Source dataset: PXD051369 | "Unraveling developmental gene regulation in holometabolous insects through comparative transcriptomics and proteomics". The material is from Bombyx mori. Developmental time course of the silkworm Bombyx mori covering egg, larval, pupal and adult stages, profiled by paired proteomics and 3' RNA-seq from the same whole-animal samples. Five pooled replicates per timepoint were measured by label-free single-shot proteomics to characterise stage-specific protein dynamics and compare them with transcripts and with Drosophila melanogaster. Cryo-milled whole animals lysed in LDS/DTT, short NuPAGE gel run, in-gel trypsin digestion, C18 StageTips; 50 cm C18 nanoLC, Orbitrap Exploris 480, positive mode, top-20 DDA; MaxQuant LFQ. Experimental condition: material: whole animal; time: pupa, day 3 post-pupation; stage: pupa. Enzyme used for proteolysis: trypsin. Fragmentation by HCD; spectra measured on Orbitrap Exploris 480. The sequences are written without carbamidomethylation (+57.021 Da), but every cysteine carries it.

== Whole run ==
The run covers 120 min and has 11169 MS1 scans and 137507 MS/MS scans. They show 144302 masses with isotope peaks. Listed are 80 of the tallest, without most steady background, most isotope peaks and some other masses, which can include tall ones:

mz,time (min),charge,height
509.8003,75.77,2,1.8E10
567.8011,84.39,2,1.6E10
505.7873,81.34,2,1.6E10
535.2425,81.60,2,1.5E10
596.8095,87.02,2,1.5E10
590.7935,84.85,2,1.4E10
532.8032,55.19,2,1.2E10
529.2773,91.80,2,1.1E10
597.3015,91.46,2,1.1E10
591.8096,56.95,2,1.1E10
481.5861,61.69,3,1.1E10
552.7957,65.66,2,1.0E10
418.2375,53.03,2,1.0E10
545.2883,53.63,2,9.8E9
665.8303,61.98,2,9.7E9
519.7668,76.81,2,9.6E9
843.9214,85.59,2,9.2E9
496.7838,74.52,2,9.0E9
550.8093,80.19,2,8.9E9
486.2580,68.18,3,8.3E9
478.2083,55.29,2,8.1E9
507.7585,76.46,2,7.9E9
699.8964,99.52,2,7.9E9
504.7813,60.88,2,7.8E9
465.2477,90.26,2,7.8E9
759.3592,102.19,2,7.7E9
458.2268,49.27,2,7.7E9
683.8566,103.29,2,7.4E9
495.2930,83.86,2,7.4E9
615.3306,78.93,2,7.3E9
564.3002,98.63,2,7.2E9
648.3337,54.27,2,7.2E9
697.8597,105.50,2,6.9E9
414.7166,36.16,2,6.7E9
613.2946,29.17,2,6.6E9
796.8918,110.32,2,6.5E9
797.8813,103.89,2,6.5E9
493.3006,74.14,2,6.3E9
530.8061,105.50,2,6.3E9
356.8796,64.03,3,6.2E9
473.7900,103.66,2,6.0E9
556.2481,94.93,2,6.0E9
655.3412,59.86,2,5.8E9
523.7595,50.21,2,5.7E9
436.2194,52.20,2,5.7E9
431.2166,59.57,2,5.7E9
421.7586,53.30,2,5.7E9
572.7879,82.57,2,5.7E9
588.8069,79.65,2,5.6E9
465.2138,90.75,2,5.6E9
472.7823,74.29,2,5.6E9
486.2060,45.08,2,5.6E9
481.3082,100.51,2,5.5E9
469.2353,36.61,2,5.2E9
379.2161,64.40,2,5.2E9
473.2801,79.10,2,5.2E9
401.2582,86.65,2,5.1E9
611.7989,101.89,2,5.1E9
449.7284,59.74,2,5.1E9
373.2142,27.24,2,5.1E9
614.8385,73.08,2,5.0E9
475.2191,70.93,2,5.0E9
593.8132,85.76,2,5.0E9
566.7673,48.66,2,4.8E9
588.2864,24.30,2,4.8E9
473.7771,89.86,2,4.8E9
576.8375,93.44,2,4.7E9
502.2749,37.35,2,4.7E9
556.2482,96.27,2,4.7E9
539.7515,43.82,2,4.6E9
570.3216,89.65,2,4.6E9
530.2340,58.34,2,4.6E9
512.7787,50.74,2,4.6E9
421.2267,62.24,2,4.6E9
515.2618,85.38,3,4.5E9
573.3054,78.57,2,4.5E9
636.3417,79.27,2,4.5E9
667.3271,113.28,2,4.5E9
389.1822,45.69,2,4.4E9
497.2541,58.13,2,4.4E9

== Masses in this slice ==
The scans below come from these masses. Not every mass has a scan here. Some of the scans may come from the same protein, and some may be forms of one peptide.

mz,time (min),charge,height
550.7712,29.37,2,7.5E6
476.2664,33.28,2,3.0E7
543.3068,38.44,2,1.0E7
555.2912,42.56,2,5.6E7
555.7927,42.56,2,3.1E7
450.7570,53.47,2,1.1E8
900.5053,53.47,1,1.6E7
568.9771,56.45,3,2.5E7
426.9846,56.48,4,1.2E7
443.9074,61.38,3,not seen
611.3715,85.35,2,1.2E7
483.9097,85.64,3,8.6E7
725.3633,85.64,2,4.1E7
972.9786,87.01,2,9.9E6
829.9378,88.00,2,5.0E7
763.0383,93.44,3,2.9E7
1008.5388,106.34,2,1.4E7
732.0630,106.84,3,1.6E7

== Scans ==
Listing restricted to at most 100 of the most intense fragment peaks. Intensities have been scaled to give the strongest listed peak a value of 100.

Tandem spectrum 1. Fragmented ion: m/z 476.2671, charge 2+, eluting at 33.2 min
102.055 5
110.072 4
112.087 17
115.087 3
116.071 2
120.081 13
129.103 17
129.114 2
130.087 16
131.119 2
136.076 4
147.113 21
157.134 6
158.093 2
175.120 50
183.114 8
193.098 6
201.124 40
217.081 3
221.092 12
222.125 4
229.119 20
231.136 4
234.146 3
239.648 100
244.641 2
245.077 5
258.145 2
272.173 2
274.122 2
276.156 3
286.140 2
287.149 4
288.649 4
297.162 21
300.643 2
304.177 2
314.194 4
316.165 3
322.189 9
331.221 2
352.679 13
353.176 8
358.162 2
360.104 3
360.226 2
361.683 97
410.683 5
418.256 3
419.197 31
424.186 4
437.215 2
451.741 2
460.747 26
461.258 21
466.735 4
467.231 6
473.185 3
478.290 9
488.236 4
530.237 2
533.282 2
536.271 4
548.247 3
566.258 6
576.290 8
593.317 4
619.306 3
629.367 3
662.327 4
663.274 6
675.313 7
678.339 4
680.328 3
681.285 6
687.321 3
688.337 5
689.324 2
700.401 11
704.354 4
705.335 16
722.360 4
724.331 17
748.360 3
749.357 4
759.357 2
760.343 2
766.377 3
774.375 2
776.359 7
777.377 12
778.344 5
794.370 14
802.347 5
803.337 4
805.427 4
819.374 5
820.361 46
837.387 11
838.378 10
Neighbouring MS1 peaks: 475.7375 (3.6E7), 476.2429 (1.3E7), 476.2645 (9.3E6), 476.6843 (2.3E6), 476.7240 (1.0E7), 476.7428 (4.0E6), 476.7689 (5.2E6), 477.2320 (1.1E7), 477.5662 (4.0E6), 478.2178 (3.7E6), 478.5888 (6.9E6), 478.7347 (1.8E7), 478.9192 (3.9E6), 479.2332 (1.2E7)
Peaks accounted for: none made
Interpretation: unidentified

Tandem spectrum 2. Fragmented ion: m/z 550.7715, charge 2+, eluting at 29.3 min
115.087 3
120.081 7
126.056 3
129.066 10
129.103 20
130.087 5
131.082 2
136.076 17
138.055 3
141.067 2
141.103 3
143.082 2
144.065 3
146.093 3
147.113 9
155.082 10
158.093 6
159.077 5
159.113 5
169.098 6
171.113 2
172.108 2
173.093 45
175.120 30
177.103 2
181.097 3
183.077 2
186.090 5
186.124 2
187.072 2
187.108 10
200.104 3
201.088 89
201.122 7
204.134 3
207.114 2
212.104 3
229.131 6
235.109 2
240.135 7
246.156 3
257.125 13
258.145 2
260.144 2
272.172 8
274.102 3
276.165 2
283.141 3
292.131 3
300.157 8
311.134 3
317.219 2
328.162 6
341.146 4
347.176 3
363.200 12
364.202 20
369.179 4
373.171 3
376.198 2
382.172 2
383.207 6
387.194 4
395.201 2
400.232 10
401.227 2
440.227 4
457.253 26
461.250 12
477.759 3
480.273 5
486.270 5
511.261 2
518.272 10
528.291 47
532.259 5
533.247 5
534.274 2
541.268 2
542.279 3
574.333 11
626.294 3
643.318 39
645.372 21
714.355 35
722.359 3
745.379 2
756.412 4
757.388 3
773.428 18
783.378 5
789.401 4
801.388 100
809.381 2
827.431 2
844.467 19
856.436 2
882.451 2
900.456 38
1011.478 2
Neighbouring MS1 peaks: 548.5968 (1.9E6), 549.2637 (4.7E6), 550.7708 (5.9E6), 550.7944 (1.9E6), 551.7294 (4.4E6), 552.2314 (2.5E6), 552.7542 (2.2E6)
Peaks accounted for:
175.120: y1
246.156: y2
400.232: y4
457.253: y5
528.291: y6
643.318: y7
714.355: y8
801.388: y9
900.456: y10
201.088: b2
300.157: b3
158.093: y1-NH3
229.131: y2-NH3
383.207: y4-NH3
440.227: y5-NH3
511.261: y6-NH3
626.294: y7-NH3
783.378: y9-H2O
882.451: y10-H2O
183.077: b2-H2O
369.179: b4-H2O
173.093: a2
131.082: int SA-CO
141.067: int SA-H2O
155.082: int GP
159.077: int SA
159.113: int VS-CO
169.098: int VS-H2O
187.072: int AD
187.108: int VS
212.104: int GPG
240.135: int VSA-H2O
258.145: int VSA
274.102: int SAD
283.141: int AGPG
341.146: int DAGP
373.171: int VSAD
Interpretation: AEVSADAGPGAR
Chance of being right: 99%
Protein: Cadherin domain-containing protein (A0A8R2GA59)
Probable co-eluting peptide: AGQAQAITNAR/2 at m/z 550.79, with b2 129.066, b3 257.125, b4 328.162, y4 461.250, y5 574.333, y6 645.372, y7 773.428, y8 844.467

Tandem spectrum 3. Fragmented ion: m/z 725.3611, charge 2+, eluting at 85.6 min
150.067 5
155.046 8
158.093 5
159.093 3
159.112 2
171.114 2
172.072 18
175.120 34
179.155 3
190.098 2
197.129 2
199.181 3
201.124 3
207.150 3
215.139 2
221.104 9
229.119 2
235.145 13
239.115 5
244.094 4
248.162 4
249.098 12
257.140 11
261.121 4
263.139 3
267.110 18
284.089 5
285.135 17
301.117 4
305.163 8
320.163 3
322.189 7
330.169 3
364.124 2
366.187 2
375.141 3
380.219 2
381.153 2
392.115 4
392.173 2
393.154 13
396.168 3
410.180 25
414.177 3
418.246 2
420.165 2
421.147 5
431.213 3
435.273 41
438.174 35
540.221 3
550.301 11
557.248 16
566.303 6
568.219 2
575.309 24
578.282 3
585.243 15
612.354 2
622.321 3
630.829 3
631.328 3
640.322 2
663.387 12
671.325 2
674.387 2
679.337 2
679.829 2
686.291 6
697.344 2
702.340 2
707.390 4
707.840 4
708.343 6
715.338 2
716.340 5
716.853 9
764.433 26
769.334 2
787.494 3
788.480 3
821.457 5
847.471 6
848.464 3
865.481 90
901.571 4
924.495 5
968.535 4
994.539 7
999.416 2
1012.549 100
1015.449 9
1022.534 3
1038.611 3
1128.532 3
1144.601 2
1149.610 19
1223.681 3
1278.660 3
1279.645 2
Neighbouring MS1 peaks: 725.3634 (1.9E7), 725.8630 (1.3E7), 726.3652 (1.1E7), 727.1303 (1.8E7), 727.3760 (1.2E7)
Peaks accounted for:
175.120: y1
322.189: y2
435.273: y3
550.301: y4
663.387: y5
764.433: y6
865.481: y7
1012.549: y8
1149.610: y9
575.309: y9^2+
1278.660: y10
172.072: b2
301.117: b3
438.174: b4
585.243: b5
686.291: b6
1015.449: b9
1128.532: b10
158.093: y1-NH3
305.163: y2-NH3
418.246: y3-NH3
847.471: y7-H2O
994.539: y8-H2O
566.303: y9-H2O^2+
630.829: y10-H2O^2+
155.046: b2-NH3
284.089: b3-NH3
420.165: b4-H2O
421.147: b4-NH3
568.219: b5-NH3
769.334: b7-H2O
410.180: a4
557.248: a5
716.853: precursor-NH3^2+
197.129: int TL-H2O
201.124: int LD-CO
215.139: int TL
229.119: int LD
239.115: int EH-CO
244.094: int NE
249.098: int EH-H2O
257.140: int HF-CO
267.110: int EH
285.135: int HF
330.169: int TLD
381.153: int NEH
396.168: int EHF-H2O
414.177: int EHF
431.213: int TTLD
631.328: y10-H2O^2+ M+1
Interpretation: GNEHFTTLDIFR
Chance of being right: 99%
Protein: Carboxylic ester hydrolase (A0A8R2DL08)

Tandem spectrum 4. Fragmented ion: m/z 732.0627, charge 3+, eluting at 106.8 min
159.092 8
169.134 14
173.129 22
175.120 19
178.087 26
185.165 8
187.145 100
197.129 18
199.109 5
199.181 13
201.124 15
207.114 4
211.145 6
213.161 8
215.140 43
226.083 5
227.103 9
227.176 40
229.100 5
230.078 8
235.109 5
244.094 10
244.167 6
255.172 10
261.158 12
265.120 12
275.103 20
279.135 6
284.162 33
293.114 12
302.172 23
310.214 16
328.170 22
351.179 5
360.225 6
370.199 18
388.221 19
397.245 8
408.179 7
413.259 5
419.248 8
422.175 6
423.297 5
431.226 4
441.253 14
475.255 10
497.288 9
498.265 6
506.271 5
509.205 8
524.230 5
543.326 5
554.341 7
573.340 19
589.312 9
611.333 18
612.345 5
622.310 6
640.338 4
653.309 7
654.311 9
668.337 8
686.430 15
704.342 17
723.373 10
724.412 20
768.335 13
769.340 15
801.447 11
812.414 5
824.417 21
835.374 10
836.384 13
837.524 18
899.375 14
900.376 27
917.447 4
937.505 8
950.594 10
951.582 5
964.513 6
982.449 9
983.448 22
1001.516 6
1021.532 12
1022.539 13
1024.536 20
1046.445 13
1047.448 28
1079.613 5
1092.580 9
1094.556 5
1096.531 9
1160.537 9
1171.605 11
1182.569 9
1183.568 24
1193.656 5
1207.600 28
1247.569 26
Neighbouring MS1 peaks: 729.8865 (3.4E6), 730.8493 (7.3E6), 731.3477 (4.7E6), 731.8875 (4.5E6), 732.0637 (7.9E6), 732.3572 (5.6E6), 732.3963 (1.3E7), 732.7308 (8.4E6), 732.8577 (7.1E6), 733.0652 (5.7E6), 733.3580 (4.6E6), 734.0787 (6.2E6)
Peaks accounted for:
261.158: y2
360.225: y3
497.288: y4
611.333: y5
724.412: y6
419.248: y7^2+
950.594: y8
1079.613: y9
1193.656: y10
229.100: b2
328.170: b3
441.253: b4
554.341: b5
1001.516: b9
1024.536: b18^2+
812.414: y14-NH3^2+
413.259: a4
Interpretation: MPVLIGFNENELLINHVNK
Chance of being right: 90%
Protein: Carboxylic ester hydrolase (A0A8R2DL08)
Probable co-eluting peptide: TLSLFMDM[Oxidation]SPFR/2 at m/z 730.85, with y1 175.120, b2 215.140, b3 302.172, y4 506.271, y5 653.309, y6 768.335, y7 899.375, y8 1046.445

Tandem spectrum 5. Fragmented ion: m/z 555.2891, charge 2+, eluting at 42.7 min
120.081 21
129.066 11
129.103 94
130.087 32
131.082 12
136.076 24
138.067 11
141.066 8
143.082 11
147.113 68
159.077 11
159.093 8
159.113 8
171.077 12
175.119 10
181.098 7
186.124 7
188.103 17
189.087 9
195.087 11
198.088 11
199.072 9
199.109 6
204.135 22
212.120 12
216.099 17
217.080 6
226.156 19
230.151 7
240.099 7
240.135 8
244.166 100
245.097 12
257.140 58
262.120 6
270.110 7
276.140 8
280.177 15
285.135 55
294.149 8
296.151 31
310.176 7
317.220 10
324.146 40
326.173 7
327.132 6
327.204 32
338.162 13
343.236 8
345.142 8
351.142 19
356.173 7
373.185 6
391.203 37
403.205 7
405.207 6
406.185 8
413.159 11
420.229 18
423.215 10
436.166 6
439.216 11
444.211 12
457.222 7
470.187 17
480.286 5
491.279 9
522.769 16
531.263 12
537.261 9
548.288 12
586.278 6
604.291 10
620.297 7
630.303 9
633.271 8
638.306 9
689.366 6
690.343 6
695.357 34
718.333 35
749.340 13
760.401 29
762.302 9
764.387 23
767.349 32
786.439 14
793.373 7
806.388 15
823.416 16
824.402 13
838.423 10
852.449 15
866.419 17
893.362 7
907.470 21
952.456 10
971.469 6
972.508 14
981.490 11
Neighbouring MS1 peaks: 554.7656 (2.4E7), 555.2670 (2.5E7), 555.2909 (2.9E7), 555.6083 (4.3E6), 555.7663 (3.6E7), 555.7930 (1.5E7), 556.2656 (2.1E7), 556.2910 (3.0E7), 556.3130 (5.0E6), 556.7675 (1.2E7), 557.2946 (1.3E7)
Peaks accounted for:
147.113: y1
244.166: y2
343.236: y3
786.439: y7
324.146: b2
423.215: b3
537.261: b4
638.306: b5
767.349: b6
866.419: b7
129.103: y1-H2O
130.087: y1-NH3
226.156: y2-H2O
405.207: b3-H2O
620.297: b5-H2O
749.340: b6-H2O
296.151: a2
838.423: a7
326.173: int EVP
327.132: int NTE-H2O
345.142: int NTE
444.211: int VNTE
159.093: W immonium
Interpretation: HWVNTEVPK
Chance of being right: 99%
Protein: Carboxylic ester hydrolase (A0A8R2DL08)
Probable co-eluting peptide: ASEQFQCIK/2 at m/z 555.77, with b2 159.077, y3 420.229, y4 548.288, y5 695.357, y6 823.416, y7 952.456

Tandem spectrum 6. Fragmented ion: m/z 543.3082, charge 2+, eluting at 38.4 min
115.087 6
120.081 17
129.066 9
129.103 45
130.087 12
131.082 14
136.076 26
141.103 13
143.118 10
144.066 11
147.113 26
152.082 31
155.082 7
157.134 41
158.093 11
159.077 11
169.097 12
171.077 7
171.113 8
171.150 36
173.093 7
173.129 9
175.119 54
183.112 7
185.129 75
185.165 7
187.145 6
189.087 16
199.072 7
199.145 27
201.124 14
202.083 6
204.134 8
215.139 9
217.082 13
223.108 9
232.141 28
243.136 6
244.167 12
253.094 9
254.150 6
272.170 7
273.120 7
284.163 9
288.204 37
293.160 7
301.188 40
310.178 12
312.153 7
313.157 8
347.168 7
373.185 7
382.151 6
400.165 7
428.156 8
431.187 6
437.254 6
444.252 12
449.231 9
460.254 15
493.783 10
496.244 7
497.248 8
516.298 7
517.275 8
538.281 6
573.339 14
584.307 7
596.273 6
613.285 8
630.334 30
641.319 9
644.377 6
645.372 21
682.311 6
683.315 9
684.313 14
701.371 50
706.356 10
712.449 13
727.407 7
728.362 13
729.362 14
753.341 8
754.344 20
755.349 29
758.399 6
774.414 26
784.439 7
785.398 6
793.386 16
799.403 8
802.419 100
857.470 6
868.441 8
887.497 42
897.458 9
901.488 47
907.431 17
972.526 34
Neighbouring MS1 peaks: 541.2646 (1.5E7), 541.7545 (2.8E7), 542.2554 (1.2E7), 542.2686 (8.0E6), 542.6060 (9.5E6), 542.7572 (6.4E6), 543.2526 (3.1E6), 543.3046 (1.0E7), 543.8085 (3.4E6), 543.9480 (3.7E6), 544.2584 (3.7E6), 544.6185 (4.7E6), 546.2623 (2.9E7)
Peaks accounted for:
175.119: y1
630.334: y5
701.371: y6
802.419: y7
901.488: y8
972.526: y9
185.129: b2
158.093: y1-NH3
785.398: y7-NH3
157.134: a2
Interpretation: IAVTANQNVR
Chance of being right: 99%
Protein: FXNA-like protease (A0A8R2DKD8)

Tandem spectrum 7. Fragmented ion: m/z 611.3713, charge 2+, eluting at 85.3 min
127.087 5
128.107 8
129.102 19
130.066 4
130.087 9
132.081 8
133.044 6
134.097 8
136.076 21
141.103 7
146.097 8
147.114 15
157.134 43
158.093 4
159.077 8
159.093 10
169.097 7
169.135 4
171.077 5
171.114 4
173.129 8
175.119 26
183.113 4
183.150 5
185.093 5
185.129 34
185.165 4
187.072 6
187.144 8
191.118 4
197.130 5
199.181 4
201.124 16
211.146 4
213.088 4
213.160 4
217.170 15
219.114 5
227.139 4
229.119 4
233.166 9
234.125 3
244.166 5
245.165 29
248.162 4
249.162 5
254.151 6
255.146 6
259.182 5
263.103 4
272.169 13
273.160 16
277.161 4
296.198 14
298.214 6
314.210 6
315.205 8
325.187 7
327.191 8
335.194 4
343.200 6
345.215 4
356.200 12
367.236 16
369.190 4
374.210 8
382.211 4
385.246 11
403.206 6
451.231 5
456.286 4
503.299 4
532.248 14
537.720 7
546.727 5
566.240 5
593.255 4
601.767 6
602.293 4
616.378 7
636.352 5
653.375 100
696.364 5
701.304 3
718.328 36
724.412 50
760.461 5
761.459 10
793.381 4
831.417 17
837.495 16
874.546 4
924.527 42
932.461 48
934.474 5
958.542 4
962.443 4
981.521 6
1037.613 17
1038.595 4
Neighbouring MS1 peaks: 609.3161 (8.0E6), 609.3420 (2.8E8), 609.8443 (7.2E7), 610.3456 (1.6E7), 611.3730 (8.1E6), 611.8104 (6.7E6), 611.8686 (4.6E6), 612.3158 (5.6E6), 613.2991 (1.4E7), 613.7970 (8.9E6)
Peaks accounted for:
175.119: y1
272.169: y2
653.375: y6
327.191: y6^2+
724.412: y7
837.495: y8
924.527: y9
1037.613: y10
185.129: b2
298.214: b3
385.246: b4
158.093: y1-NH3
255.146: y2-NH3
369.190: y3-NH3
636.352: y6-NH3
367.236: b4-H2O
157.134: a2
296.198: int ILS-H2O
314.210: int ILS
382.211: int PAVN
Interpretation: AILSLAPAVNPR
Chance of being right: 99%
Protein: Indole-3-acetaldehyde oxidase (A0A8R2R401)

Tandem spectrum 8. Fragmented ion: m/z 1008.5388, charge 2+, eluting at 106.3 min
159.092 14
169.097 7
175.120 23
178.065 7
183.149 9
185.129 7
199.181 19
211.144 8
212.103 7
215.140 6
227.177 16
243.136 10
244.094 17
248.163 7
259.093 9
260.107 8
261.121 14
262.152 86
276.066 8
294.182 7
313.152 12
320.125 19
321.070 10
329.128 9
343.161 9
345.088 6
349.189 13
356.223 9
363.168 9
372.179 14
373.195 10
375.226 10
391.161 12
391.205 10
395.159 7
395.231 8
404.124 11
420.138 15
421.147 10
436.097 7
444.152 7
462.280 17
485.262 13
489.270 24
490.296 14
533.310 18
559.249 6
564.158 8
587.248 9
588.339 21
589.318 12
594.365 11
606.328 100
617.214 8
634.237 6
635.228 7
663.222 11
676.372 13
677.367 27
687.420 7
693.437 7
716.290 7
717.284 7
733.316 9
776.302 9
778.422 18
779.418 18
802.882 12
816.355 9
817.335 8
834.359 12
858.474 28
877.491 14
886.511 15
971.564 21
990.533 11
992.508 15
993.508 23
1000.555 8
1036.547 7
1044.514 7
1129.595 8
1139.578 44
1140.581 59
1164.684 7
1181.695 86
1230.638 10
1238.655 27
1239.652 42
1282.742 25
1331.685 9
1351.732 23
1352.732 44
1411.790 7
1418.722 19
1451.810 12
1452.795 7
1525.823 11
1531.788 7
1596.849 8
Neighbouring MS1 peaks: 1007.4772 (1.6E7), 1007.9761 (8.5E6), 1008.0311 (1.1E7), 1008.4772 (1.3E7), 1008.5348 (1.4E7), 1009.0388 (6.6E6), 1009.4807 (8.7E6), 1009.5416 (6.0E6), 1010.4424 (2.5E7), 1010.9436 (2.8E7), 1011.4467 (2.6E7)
Peaks accounted for:
248.163: y2
490.296: y4
676.372: y5
886.511: y7
1000.555: y8
1129.595: y9
1230.638: y10
1331.685: y11
1418.722: y12
1531.788: y13
227.177: b2
356.223: b3
485.262: b4
199.181: a2
159.092: W immonium
Interpretation: ILEELSTTENPLWLETK
Chance of being right: 90%
Protein: Cadherin domain-containing protein (A0A8R2GA59)

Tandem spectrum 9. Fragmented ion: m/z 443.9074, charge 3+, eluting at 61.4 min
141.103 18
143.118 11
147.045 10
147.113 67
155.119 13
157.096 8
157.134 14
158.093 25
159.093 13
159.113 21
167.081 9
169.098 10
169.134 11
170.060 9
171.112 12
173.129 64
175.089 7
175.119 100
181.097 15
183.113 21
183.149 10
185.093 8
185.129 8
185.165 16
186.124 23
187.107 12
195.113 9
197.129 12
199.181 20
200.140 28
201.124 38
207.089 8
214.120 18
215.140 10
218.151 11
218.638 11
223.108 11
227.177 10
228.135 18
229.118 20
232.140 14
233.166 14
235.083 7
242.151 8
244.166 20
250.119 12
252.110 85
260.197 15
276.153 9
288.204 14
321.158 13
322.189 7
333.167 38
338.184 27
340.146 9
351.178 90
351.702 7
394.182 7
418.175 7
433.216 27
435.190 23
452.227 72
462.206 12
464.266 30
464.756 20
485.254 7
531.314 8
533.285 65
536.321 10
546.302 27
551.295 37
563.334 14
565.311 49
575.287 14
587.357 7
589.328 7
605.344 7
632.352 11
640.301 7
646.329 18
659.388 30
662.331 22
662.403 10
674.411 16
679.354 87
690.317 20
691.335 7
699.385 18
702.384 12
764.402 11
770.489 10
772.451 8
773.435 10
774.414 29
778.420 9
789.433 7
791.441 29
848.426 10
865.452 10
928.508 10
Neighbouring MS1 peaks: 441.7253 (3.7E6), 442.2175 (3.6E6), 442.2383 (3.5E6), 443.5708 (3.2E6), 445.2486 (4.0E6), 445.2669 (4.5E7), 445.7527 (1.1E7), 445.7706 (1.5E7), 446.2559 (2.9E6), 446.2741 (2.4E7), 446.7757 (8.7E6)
Peaks accounted for:
175.119: y1
338.184: y2
452.227: y3
565.311: y4
679.354: y5
778.420: y6
865.452: y7
252.110: b2
351.178: b3
464.266: b4
551.295: b5
276.153: b5^2+
764.402: b7
158.093: y1-NH3
321.158: y2-NH3
662.331: y5-NH3
848.426: y7-NH3
235.083: b2-NH3
333.167: b3-H2O
533.285: b5-H2O
632.352: b6-H2O
159.113: int SV-CO
169.098: int SV-H2O
173.129: int IS-CO
183.113: int IS-H2O
186.124: int NV-CO
187.107: int SV
200.140: int NI-CO
201.124: int IS
214.120: int NV
228.135: int NI
Interpretation: HNVISVNINYR with an M+1 precursor
Chance of being right: 99%
Protein: Carboxylic ester hydrolase (A0A8R2DL08)

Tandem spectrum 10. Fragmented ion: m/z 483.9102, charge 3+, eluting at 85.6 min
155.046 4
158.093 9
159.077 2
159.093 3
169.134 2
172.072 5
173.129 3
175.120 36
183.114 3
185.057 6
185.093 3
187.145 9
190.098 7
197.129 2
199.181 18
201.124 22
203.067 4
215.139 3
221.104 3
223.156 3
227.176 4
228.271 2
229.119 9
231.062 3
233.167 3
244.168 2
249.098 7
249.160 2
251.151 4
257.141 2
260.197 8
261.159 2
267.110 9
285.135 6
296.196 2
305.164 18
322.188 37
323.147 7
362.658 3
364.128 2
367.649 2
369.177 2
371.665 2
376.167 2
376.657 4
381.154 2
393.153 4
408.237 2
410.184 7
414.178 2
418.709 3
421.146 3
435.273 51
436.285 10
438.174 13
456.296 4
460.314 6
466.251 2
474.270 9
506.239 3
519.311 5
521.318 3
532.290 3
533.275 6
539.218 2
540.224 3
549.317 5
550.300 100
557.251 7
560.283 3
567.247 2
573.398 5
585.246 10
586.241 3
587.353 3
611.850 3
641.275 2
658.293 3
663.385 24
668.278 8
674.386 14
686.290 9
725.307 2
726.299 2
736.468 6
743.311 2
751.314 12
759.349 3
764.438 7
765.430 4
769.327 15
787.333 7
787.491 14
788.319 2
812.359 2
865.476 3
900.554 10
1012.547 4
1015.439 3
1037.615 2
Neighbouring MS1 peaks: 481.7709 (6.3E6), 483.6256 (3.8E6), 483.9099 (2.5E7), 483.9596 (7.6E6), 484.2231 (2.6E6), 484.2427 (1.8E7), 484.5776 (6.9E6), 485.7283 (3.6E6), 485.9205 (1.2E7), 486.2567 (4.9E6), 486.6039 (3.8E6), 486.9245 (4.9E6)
The same neutral mass as scan 3, at another charge and at about the same time. Shared peaks include scan 3's y1, y2, y3, y4, y5, y6, y7 and y8.
Peaks accounted for:
175.120: y1
322.188: y2
435.273: y3
550.300: y4
663.385: y5
764.438: y6
865.476: y7
1012.547: y8
172.072: b2
438.174: b4
585.246: b5
686.290: b6
787.333: b7
1015.439: b9
158.093: y1-NH3
305.164: y2-NH3
532.290: y4-H2O
533.275: y4-NH3
155.046: b2-NH3
421.146: b4-NH3
668.278: b6-H2O
769.327: b7-H2O
557.251: a5
658.293: a6
759.349: a7
187.145: int TL-CO
197.129: int TL-H2O
201.124: int LD-CO
215.139: int TL
229.119: int LD
233.167: int IF-CO
249.098: int EH-H2O
257.141: int HF-CO
261.159: int IF
267.110: int EH
285.135: int HF
381.154: int NEH
414.178: int EHF
Interpretation: GNEHFTTLDIFR
Chance of being right: 99%
Protein: Carboxylic ester hydrolase (A0A8R2DL08)

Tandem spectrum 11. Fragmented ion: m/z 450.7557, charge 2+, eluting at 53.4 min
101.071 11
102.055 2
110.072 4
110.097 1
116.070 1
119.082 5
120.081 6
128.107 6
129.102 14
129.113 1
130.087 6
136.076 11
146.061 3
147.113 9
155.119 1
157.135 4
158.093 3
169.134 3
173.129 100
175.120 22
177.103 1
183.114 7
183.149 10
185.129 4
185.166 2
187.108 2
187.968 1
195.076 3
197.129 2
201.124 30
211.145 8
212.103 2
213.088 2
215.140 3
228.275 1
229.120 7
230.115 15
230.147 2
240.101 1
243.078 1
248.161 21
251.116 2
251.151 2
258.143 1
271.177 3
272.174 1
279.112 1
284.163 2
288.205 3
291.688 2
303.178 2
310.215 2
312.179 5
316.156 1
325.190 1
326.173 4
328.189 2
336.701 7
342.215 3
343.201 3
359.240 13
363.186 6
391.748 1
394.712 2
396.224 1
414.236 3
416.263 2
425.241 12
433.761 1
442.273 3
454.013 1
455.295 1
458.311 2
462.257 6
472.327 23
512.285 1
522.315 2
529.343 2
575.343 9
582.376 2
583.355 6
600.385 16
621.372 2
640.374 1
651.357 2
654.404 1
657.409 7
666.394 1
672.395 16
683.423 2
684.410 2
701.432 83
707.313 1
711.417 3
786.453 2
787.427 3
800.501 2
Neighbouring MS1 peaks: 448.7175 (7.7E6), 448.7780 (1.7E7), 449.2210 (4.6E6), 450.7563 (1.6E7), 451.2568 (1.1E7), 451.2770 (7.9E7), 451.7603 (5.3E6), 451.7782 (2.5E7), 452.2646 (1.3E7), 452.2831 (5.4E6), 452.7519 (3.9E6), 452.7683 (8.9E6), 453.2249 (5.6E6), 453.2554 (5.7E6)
Peaks accounted for:
147.113: y1
248.161: y2
363.186: y3
462.257: y4
575.343: y5
672.395: y6
336.701: y6^2+
787.427: y7
229.120: b2
326.173: b3
129.102: y1-H2O
130.087: y1-NH3
230.147: y2-H2O
328.189: y6-NH3^2+
201.124: a2
310.215: int PLV
425.241: int DPLV
Interpretation: IDPLVDTK
Chance of being right: 99%
Protein: Carboxylic ester hydrolase (A0A8R2DL08)
Probable co-eluting peptide: TVTQIALR/2 at m/z 451.28, with y1 175.120, y2 288.205, y3 359.240, y4 472.327, y5 600.385, y6 701.432, y7 800.501

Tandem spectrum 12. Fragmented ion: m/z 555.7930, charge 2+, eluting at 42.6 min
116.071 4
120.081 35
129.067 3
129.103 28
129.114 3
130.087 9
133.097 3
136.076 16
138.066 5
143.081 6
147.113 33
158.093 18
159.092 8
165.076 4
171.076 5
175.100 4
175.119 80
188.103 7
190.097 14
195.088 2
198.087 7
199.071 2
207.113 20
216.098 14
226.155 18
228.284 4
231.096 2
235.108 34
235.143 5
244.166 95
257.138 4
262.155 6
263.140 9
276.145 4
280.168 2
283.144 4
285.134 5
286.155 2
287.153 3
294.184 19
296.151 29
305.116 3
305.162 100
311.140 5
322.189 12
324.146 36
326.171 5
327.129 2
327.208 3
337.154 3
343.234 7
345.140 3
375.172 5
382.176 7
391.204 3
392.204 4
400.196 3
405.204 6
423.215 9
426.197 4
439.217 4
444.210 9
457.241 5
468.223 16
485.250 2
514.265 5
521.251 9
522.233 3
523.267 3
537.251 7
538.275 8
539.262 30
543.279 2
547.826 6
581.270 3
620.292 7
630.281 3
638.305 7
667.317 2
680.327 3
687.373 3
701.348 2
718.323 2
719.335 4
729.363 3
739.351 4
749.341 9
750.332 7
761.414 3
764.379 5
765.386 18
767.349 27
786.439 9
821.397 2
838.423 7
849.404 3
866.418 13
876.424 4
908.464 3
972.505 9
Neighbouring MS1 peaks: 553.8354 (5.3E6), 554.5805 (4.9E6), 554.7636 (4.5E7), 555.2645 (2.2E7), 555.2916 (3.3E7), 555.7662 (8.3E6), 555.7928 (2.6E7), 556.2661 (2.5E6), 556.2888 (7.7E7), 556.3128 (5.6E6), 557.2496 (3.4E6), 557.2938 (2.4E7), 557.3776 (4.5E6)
Peaks accounted for:
147.113: y1
244.166: y2
343.234: y3
687.373: y6
786.439: y7
324.146: b2
423.215: b3
638.305: b5
767.349: b6
866.418: b7
129.103: y1-H2O
130.087: y1-NH3
226.155: y2-H2O
405.204: b3-H2O
620.292: b5-H2O
311.140: b5-NH3^2+
749.341: b6-H2O
375.172: b6-H2O^2+
296.151: a2
739.351: a6
838.423: a7
326.171: int EVP
327.129: int NTE-H2O
345.140: int NTE
400.196: int WVN
444.210: int VNTE
159.092: W immonium
Interpretation: HWVNTEVPK with an M+1 precursor
Chance of being right: 99%
Protein: Carboxylic ester hydrolase (A0A8R2DL08)

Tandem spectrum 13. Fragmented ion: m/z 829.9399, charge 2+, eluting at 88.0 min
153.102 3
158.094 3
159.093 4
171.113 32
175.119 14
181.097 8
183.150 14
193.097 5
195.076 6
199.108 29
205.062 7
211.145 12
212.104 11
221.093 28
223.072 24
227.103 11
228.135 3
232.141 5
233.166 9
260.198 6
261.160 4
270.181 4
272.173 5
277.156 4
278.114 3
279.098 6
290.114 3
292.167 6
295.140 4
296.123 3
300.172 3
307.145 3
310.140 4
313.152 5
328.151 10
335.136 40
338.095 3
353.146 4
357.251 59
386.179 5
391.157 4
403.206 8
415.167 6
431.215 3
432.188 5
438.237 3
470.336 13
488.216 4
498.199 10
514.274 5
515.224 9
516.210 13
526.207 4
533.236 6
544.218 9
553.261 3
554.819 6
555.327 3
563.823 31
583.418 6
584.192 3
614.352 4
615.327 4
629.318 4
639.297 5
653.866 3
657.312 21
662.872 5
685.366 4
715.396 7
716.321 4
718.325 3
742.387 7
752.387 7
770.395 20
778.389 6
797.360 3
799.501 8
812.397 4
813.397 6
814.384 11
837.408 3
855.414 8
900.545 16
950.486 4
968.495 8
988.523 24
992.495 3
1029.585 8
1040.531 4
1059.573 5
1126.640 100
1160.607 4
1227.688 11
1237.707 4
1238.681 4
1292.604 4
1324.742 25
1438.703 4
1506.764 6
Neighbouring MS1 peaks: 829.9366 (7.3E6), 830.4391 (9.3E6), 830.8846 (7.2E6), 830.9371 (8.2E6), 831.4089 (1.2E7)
Peaks accounted for:
260.198: y2
357.251: y3
470.336: y4
583.418: y5
799.501: y7
900.545: y8
1029.585: y9
1126.640: y10
563.823: y10^2+
1227.688: y11
614.352: y11^2+
1324.742: y12
662.872: y12^2+
221.093: b2
335.136: b3
432.188: b4
533.236: b5
554.819: y10-H2O^2+
653.866: y12-H2O^2+
415.167: b4-NH3
515.224: b5-H2O
516.210: b5-NH3
193.097: a2
307.145: a3
171.113: int PT-CO
181.097: int PT-H2O
183.150: int LP-CO
199.108: int PT
211.145: int LP
212.104: int NP
227.103: int PE
295.140: int NPT-H2O
310.140: int TPE-H2O
313.152: int NPT
328.151: int TPE
431.215: int TSEL
657.312: int PETSEL
Interpretation: YGNPTPETSELLPIK
Chance of being right: 99%
Protein: Carboxylic ester hydrolase (A0A8R2DL08)

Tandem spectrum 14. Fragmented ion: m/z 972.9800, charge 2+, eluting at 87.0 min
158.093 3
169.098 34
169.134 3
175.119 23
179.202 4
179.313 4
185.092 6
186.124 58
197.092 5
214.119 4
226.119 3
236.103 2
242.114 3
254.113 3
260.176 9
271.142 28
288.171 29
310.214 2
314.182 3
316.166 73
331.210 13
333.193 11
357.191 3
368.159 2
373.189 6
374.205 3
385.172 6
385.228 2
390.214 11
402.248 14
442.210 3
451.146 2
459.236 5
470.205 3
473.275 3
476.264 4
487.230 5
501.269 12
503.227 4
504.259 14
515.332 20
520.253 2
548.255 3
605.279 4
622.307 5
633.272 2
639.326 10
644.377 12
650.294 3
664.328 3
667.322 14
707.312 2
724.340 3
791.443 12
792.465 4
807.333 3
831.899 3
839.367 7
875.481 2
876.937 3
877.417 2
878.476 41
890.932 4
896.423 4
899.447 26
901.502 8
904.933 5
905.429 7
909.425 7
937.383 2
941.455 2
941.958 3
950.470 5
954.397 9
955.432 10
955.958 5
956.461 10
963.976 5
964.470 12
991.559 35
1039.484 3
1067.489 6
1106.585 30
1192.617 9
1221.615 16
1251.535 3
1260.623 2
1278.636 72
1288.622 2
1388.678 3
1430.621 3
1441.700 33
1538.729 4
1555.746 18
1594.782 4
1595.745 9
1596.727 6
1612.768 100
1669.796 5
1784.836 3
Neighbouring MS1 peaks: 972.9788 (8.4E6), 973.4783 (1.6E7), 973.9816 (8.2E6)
Peaks accounted for: none made
Interpretation: unassigned

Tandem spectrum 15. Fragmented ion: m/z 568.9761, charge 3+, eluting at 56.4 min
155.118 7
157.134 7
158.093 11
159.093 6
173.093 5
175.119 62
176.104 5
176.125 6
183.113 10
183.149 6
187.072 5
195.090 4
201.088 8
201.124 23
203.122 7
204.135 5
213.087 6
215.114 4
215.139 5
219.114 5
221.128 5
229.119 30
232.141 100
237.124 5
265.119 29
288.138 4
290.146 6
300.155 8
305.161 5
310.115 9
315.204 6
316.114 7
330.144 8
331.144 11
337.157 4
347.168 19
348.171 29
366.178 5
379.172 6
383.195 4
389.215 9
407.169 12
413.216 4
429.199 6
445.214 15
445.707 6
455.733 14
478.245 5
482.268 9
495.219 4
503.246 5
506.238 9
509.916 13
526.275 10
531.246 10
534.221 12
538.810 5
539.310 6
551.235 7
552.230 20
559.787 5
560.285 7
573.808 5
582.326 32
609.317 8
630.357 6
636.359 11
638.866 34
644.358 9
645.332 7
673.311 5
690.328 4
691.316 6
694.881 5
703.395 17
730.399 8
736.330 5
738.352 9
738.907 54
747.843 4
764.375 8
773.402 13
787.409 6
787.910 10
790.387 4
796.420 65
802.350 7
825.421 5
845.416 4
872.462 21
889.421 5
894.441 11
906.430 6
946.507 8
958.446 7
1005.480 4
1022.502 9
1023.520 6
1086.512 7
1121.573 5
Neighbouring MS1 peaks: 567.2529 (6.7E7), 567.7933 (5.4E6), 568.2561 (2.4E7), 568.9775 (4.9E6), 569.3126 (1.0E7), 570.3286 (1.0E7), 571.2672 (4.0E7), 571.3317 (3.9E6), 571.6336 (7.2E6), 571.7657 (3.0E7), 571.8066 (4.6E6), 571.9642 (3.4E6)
Peaks accounted for:
175.119: y1
539.310: y4
636.359: y5
482.268: y8^2+
538.810: y9^2+
582.326: y10^2+
638.866: y11^2+
703.395: y12^2+
738.907: y13^2+
796.420: y14^2+
229.119: b2
300.155: b3
429.199: b4
158.093: y1-NH3
946.507: y8-NH3
573.808: y10-NH3^2+
630.357: y11-NH3^2+
694.881: y12-NH3^2+
730.399: y13-NH3^2+
787.409: y14-H2O^2+
787.910: y14-NH3^2+
201.124: a2
316.114: int DAE
176.125: y1 M+1
Interpretation: IDAELSLGNRPLNHR
Chance of being right: 99%
Protein: Carboxylic ester hydrolase (A0A8R2DL08)

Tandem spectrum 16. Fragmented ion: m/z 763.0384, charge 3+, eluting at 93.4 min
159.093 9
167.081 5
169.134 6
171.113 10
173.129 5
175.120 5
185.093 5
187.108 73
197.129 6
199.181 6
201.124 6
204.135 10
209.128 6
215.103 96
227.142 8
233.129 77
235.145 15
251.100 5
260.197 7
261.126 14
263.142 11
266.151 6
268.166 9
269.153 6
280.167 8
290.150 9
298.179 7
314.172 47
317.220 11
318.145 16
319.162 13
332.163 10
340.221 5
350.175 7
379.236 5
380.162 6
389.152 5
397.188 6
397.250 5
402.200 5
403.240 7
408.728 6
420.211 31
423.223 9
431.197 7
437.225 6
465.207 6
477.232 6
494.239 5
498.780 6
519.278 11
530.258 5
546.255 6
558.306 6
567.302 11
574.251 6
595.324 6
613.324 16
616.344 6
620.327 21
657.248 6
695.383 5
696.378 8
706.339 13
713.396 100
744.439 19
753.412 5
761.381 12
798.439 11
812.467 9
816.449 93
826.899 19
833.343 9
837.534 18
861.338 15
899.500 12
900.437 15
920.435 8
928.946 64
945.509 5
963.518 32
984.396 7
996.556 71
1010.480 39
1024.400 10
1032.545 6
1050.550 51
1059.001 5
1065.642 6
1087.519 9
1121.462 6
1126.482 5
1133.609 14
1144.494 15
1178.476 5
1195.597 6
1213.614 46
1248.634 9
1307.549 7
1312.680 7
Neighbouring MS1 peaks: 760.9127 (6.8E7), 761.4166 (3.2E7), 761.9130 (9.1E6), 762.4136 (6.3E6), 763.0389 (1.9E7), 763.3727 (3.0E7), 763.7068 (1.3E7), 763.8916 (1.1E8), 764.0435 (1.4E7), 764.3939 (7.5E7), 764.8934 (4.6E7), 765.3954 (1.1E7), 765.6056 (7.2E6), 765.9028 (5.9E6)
Peaks accounted for:
260.197: y2
317.220: y3
280.167: y5^2+
616.344: y6
713.396: y7
812.467: y8
899.500: y9
996.556: y10
498.780: y10^2+
1133.609: y11
567.302: y11^2+
1248.634: y12
761.381: y14^2+
826.899: y15^2+
900.437: y16^2+
928.946: y17^2+
1010.480: y18^2+
1059.001: y19^2+
706.339: y19^3+
1087.519: y20^2+
171.113: b2
268.166: b3
696.378: y7-NH3
558.306: y11-H2O^2+
920.435: y17-NH3^2+
318.145: int GPY
389.152: int CLD
397.188: int PGNQ
Interpretation: LGPYGFMCLDHPSVPGNQGLK
Chance of being right: 99%
Protein: Carboxylic ester hydrolase (A0A8R2DL08)

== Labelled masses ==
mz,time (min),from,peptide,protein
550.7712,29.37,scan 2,AEVSADAGPGAR,Cadherin domain-containing protein (A0A8R2GA59)
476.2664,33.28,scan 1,no label,-
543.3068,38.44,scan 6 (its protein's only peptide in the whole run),IAVTANQNVR,FXNA-like protease (A0A8R2DKD8) (rests on one peptide)
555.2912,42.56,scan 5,HWVNTEVPK,Carboxylic ester hydrolase (A0A8R2DL08)
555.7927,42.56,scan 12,HWVNTEVPK with an M+1 precursor,Carboxylic ester hydrolase (A0A8R2DL08)
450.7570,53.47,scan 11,IDPLVDTK,Carboxylic ester hydrolase (A0A8R2DL08)
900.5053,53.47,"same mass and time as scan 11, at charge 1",IDPLVDTK,Carboxylic ester hydrolase (A0A8R2DL08)
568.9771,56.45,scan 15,IDAELSLGNRPLNHR,Carboxylic ester hydrolase (A0A8R2DL08)
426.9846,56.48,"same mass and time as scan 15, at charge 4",IDAELSLGNRPLNHR,Carboxylic ester hydrolase (A0A8R2DL08)
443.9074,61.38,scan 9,HNVISVNINYR with an M+1 precursor,Carboxylic ester hydrolase (A0A8R2DL08)
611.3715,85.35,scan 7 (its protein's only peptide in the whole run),AILSLAPAVNPR,Indole-3-acetaldehyde oxidase (A0A8R2R401) (rests on one peptide)
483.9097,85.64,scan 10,GNEHFTTLDIFR,Carboxylic ester hydrolase (A0A8R2DL08)
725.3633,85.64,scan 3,GNEHFTTLDIFR,Carboxylic ester hydrolase (A0A8R2DL08)
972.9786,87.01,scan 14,no label,-
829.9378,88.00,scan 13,YGNPTPETSELLPIK,Carboxylic ester hydrolase (A0A8R2DL08)
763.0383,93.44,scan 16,LGPYGFMCLDHPSVPGNQGLK,Carboxylic ester hydrolase (A0A8R2DL08)
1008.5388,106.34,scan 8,ILEELSTTENPLWLETK,Cadherin domain-containing protein (A0A8R2GA59)
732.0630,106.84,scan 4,MPVLIGFNENELLINHVNK,Carboxylic ester hydrolase (A0A8R2DL08)

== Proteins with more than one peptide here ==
- Scans 2 and 8: 2 peptides of Cadherin domain-containing protein (A0A8R2GA59). These scans cover residues 796-807 and 1725-1741 of its 1830 residues.
- Scans 3, 4, 5, 9, 10, 11, 12, 13, 15 and 16: 8 peptides of Carboxylic ester hydrolase (A0A8R2DL08). These scans cover residues 24-31, 146-177, 306-314, 318-348, 480-494 and 508-522 of its 545 residues.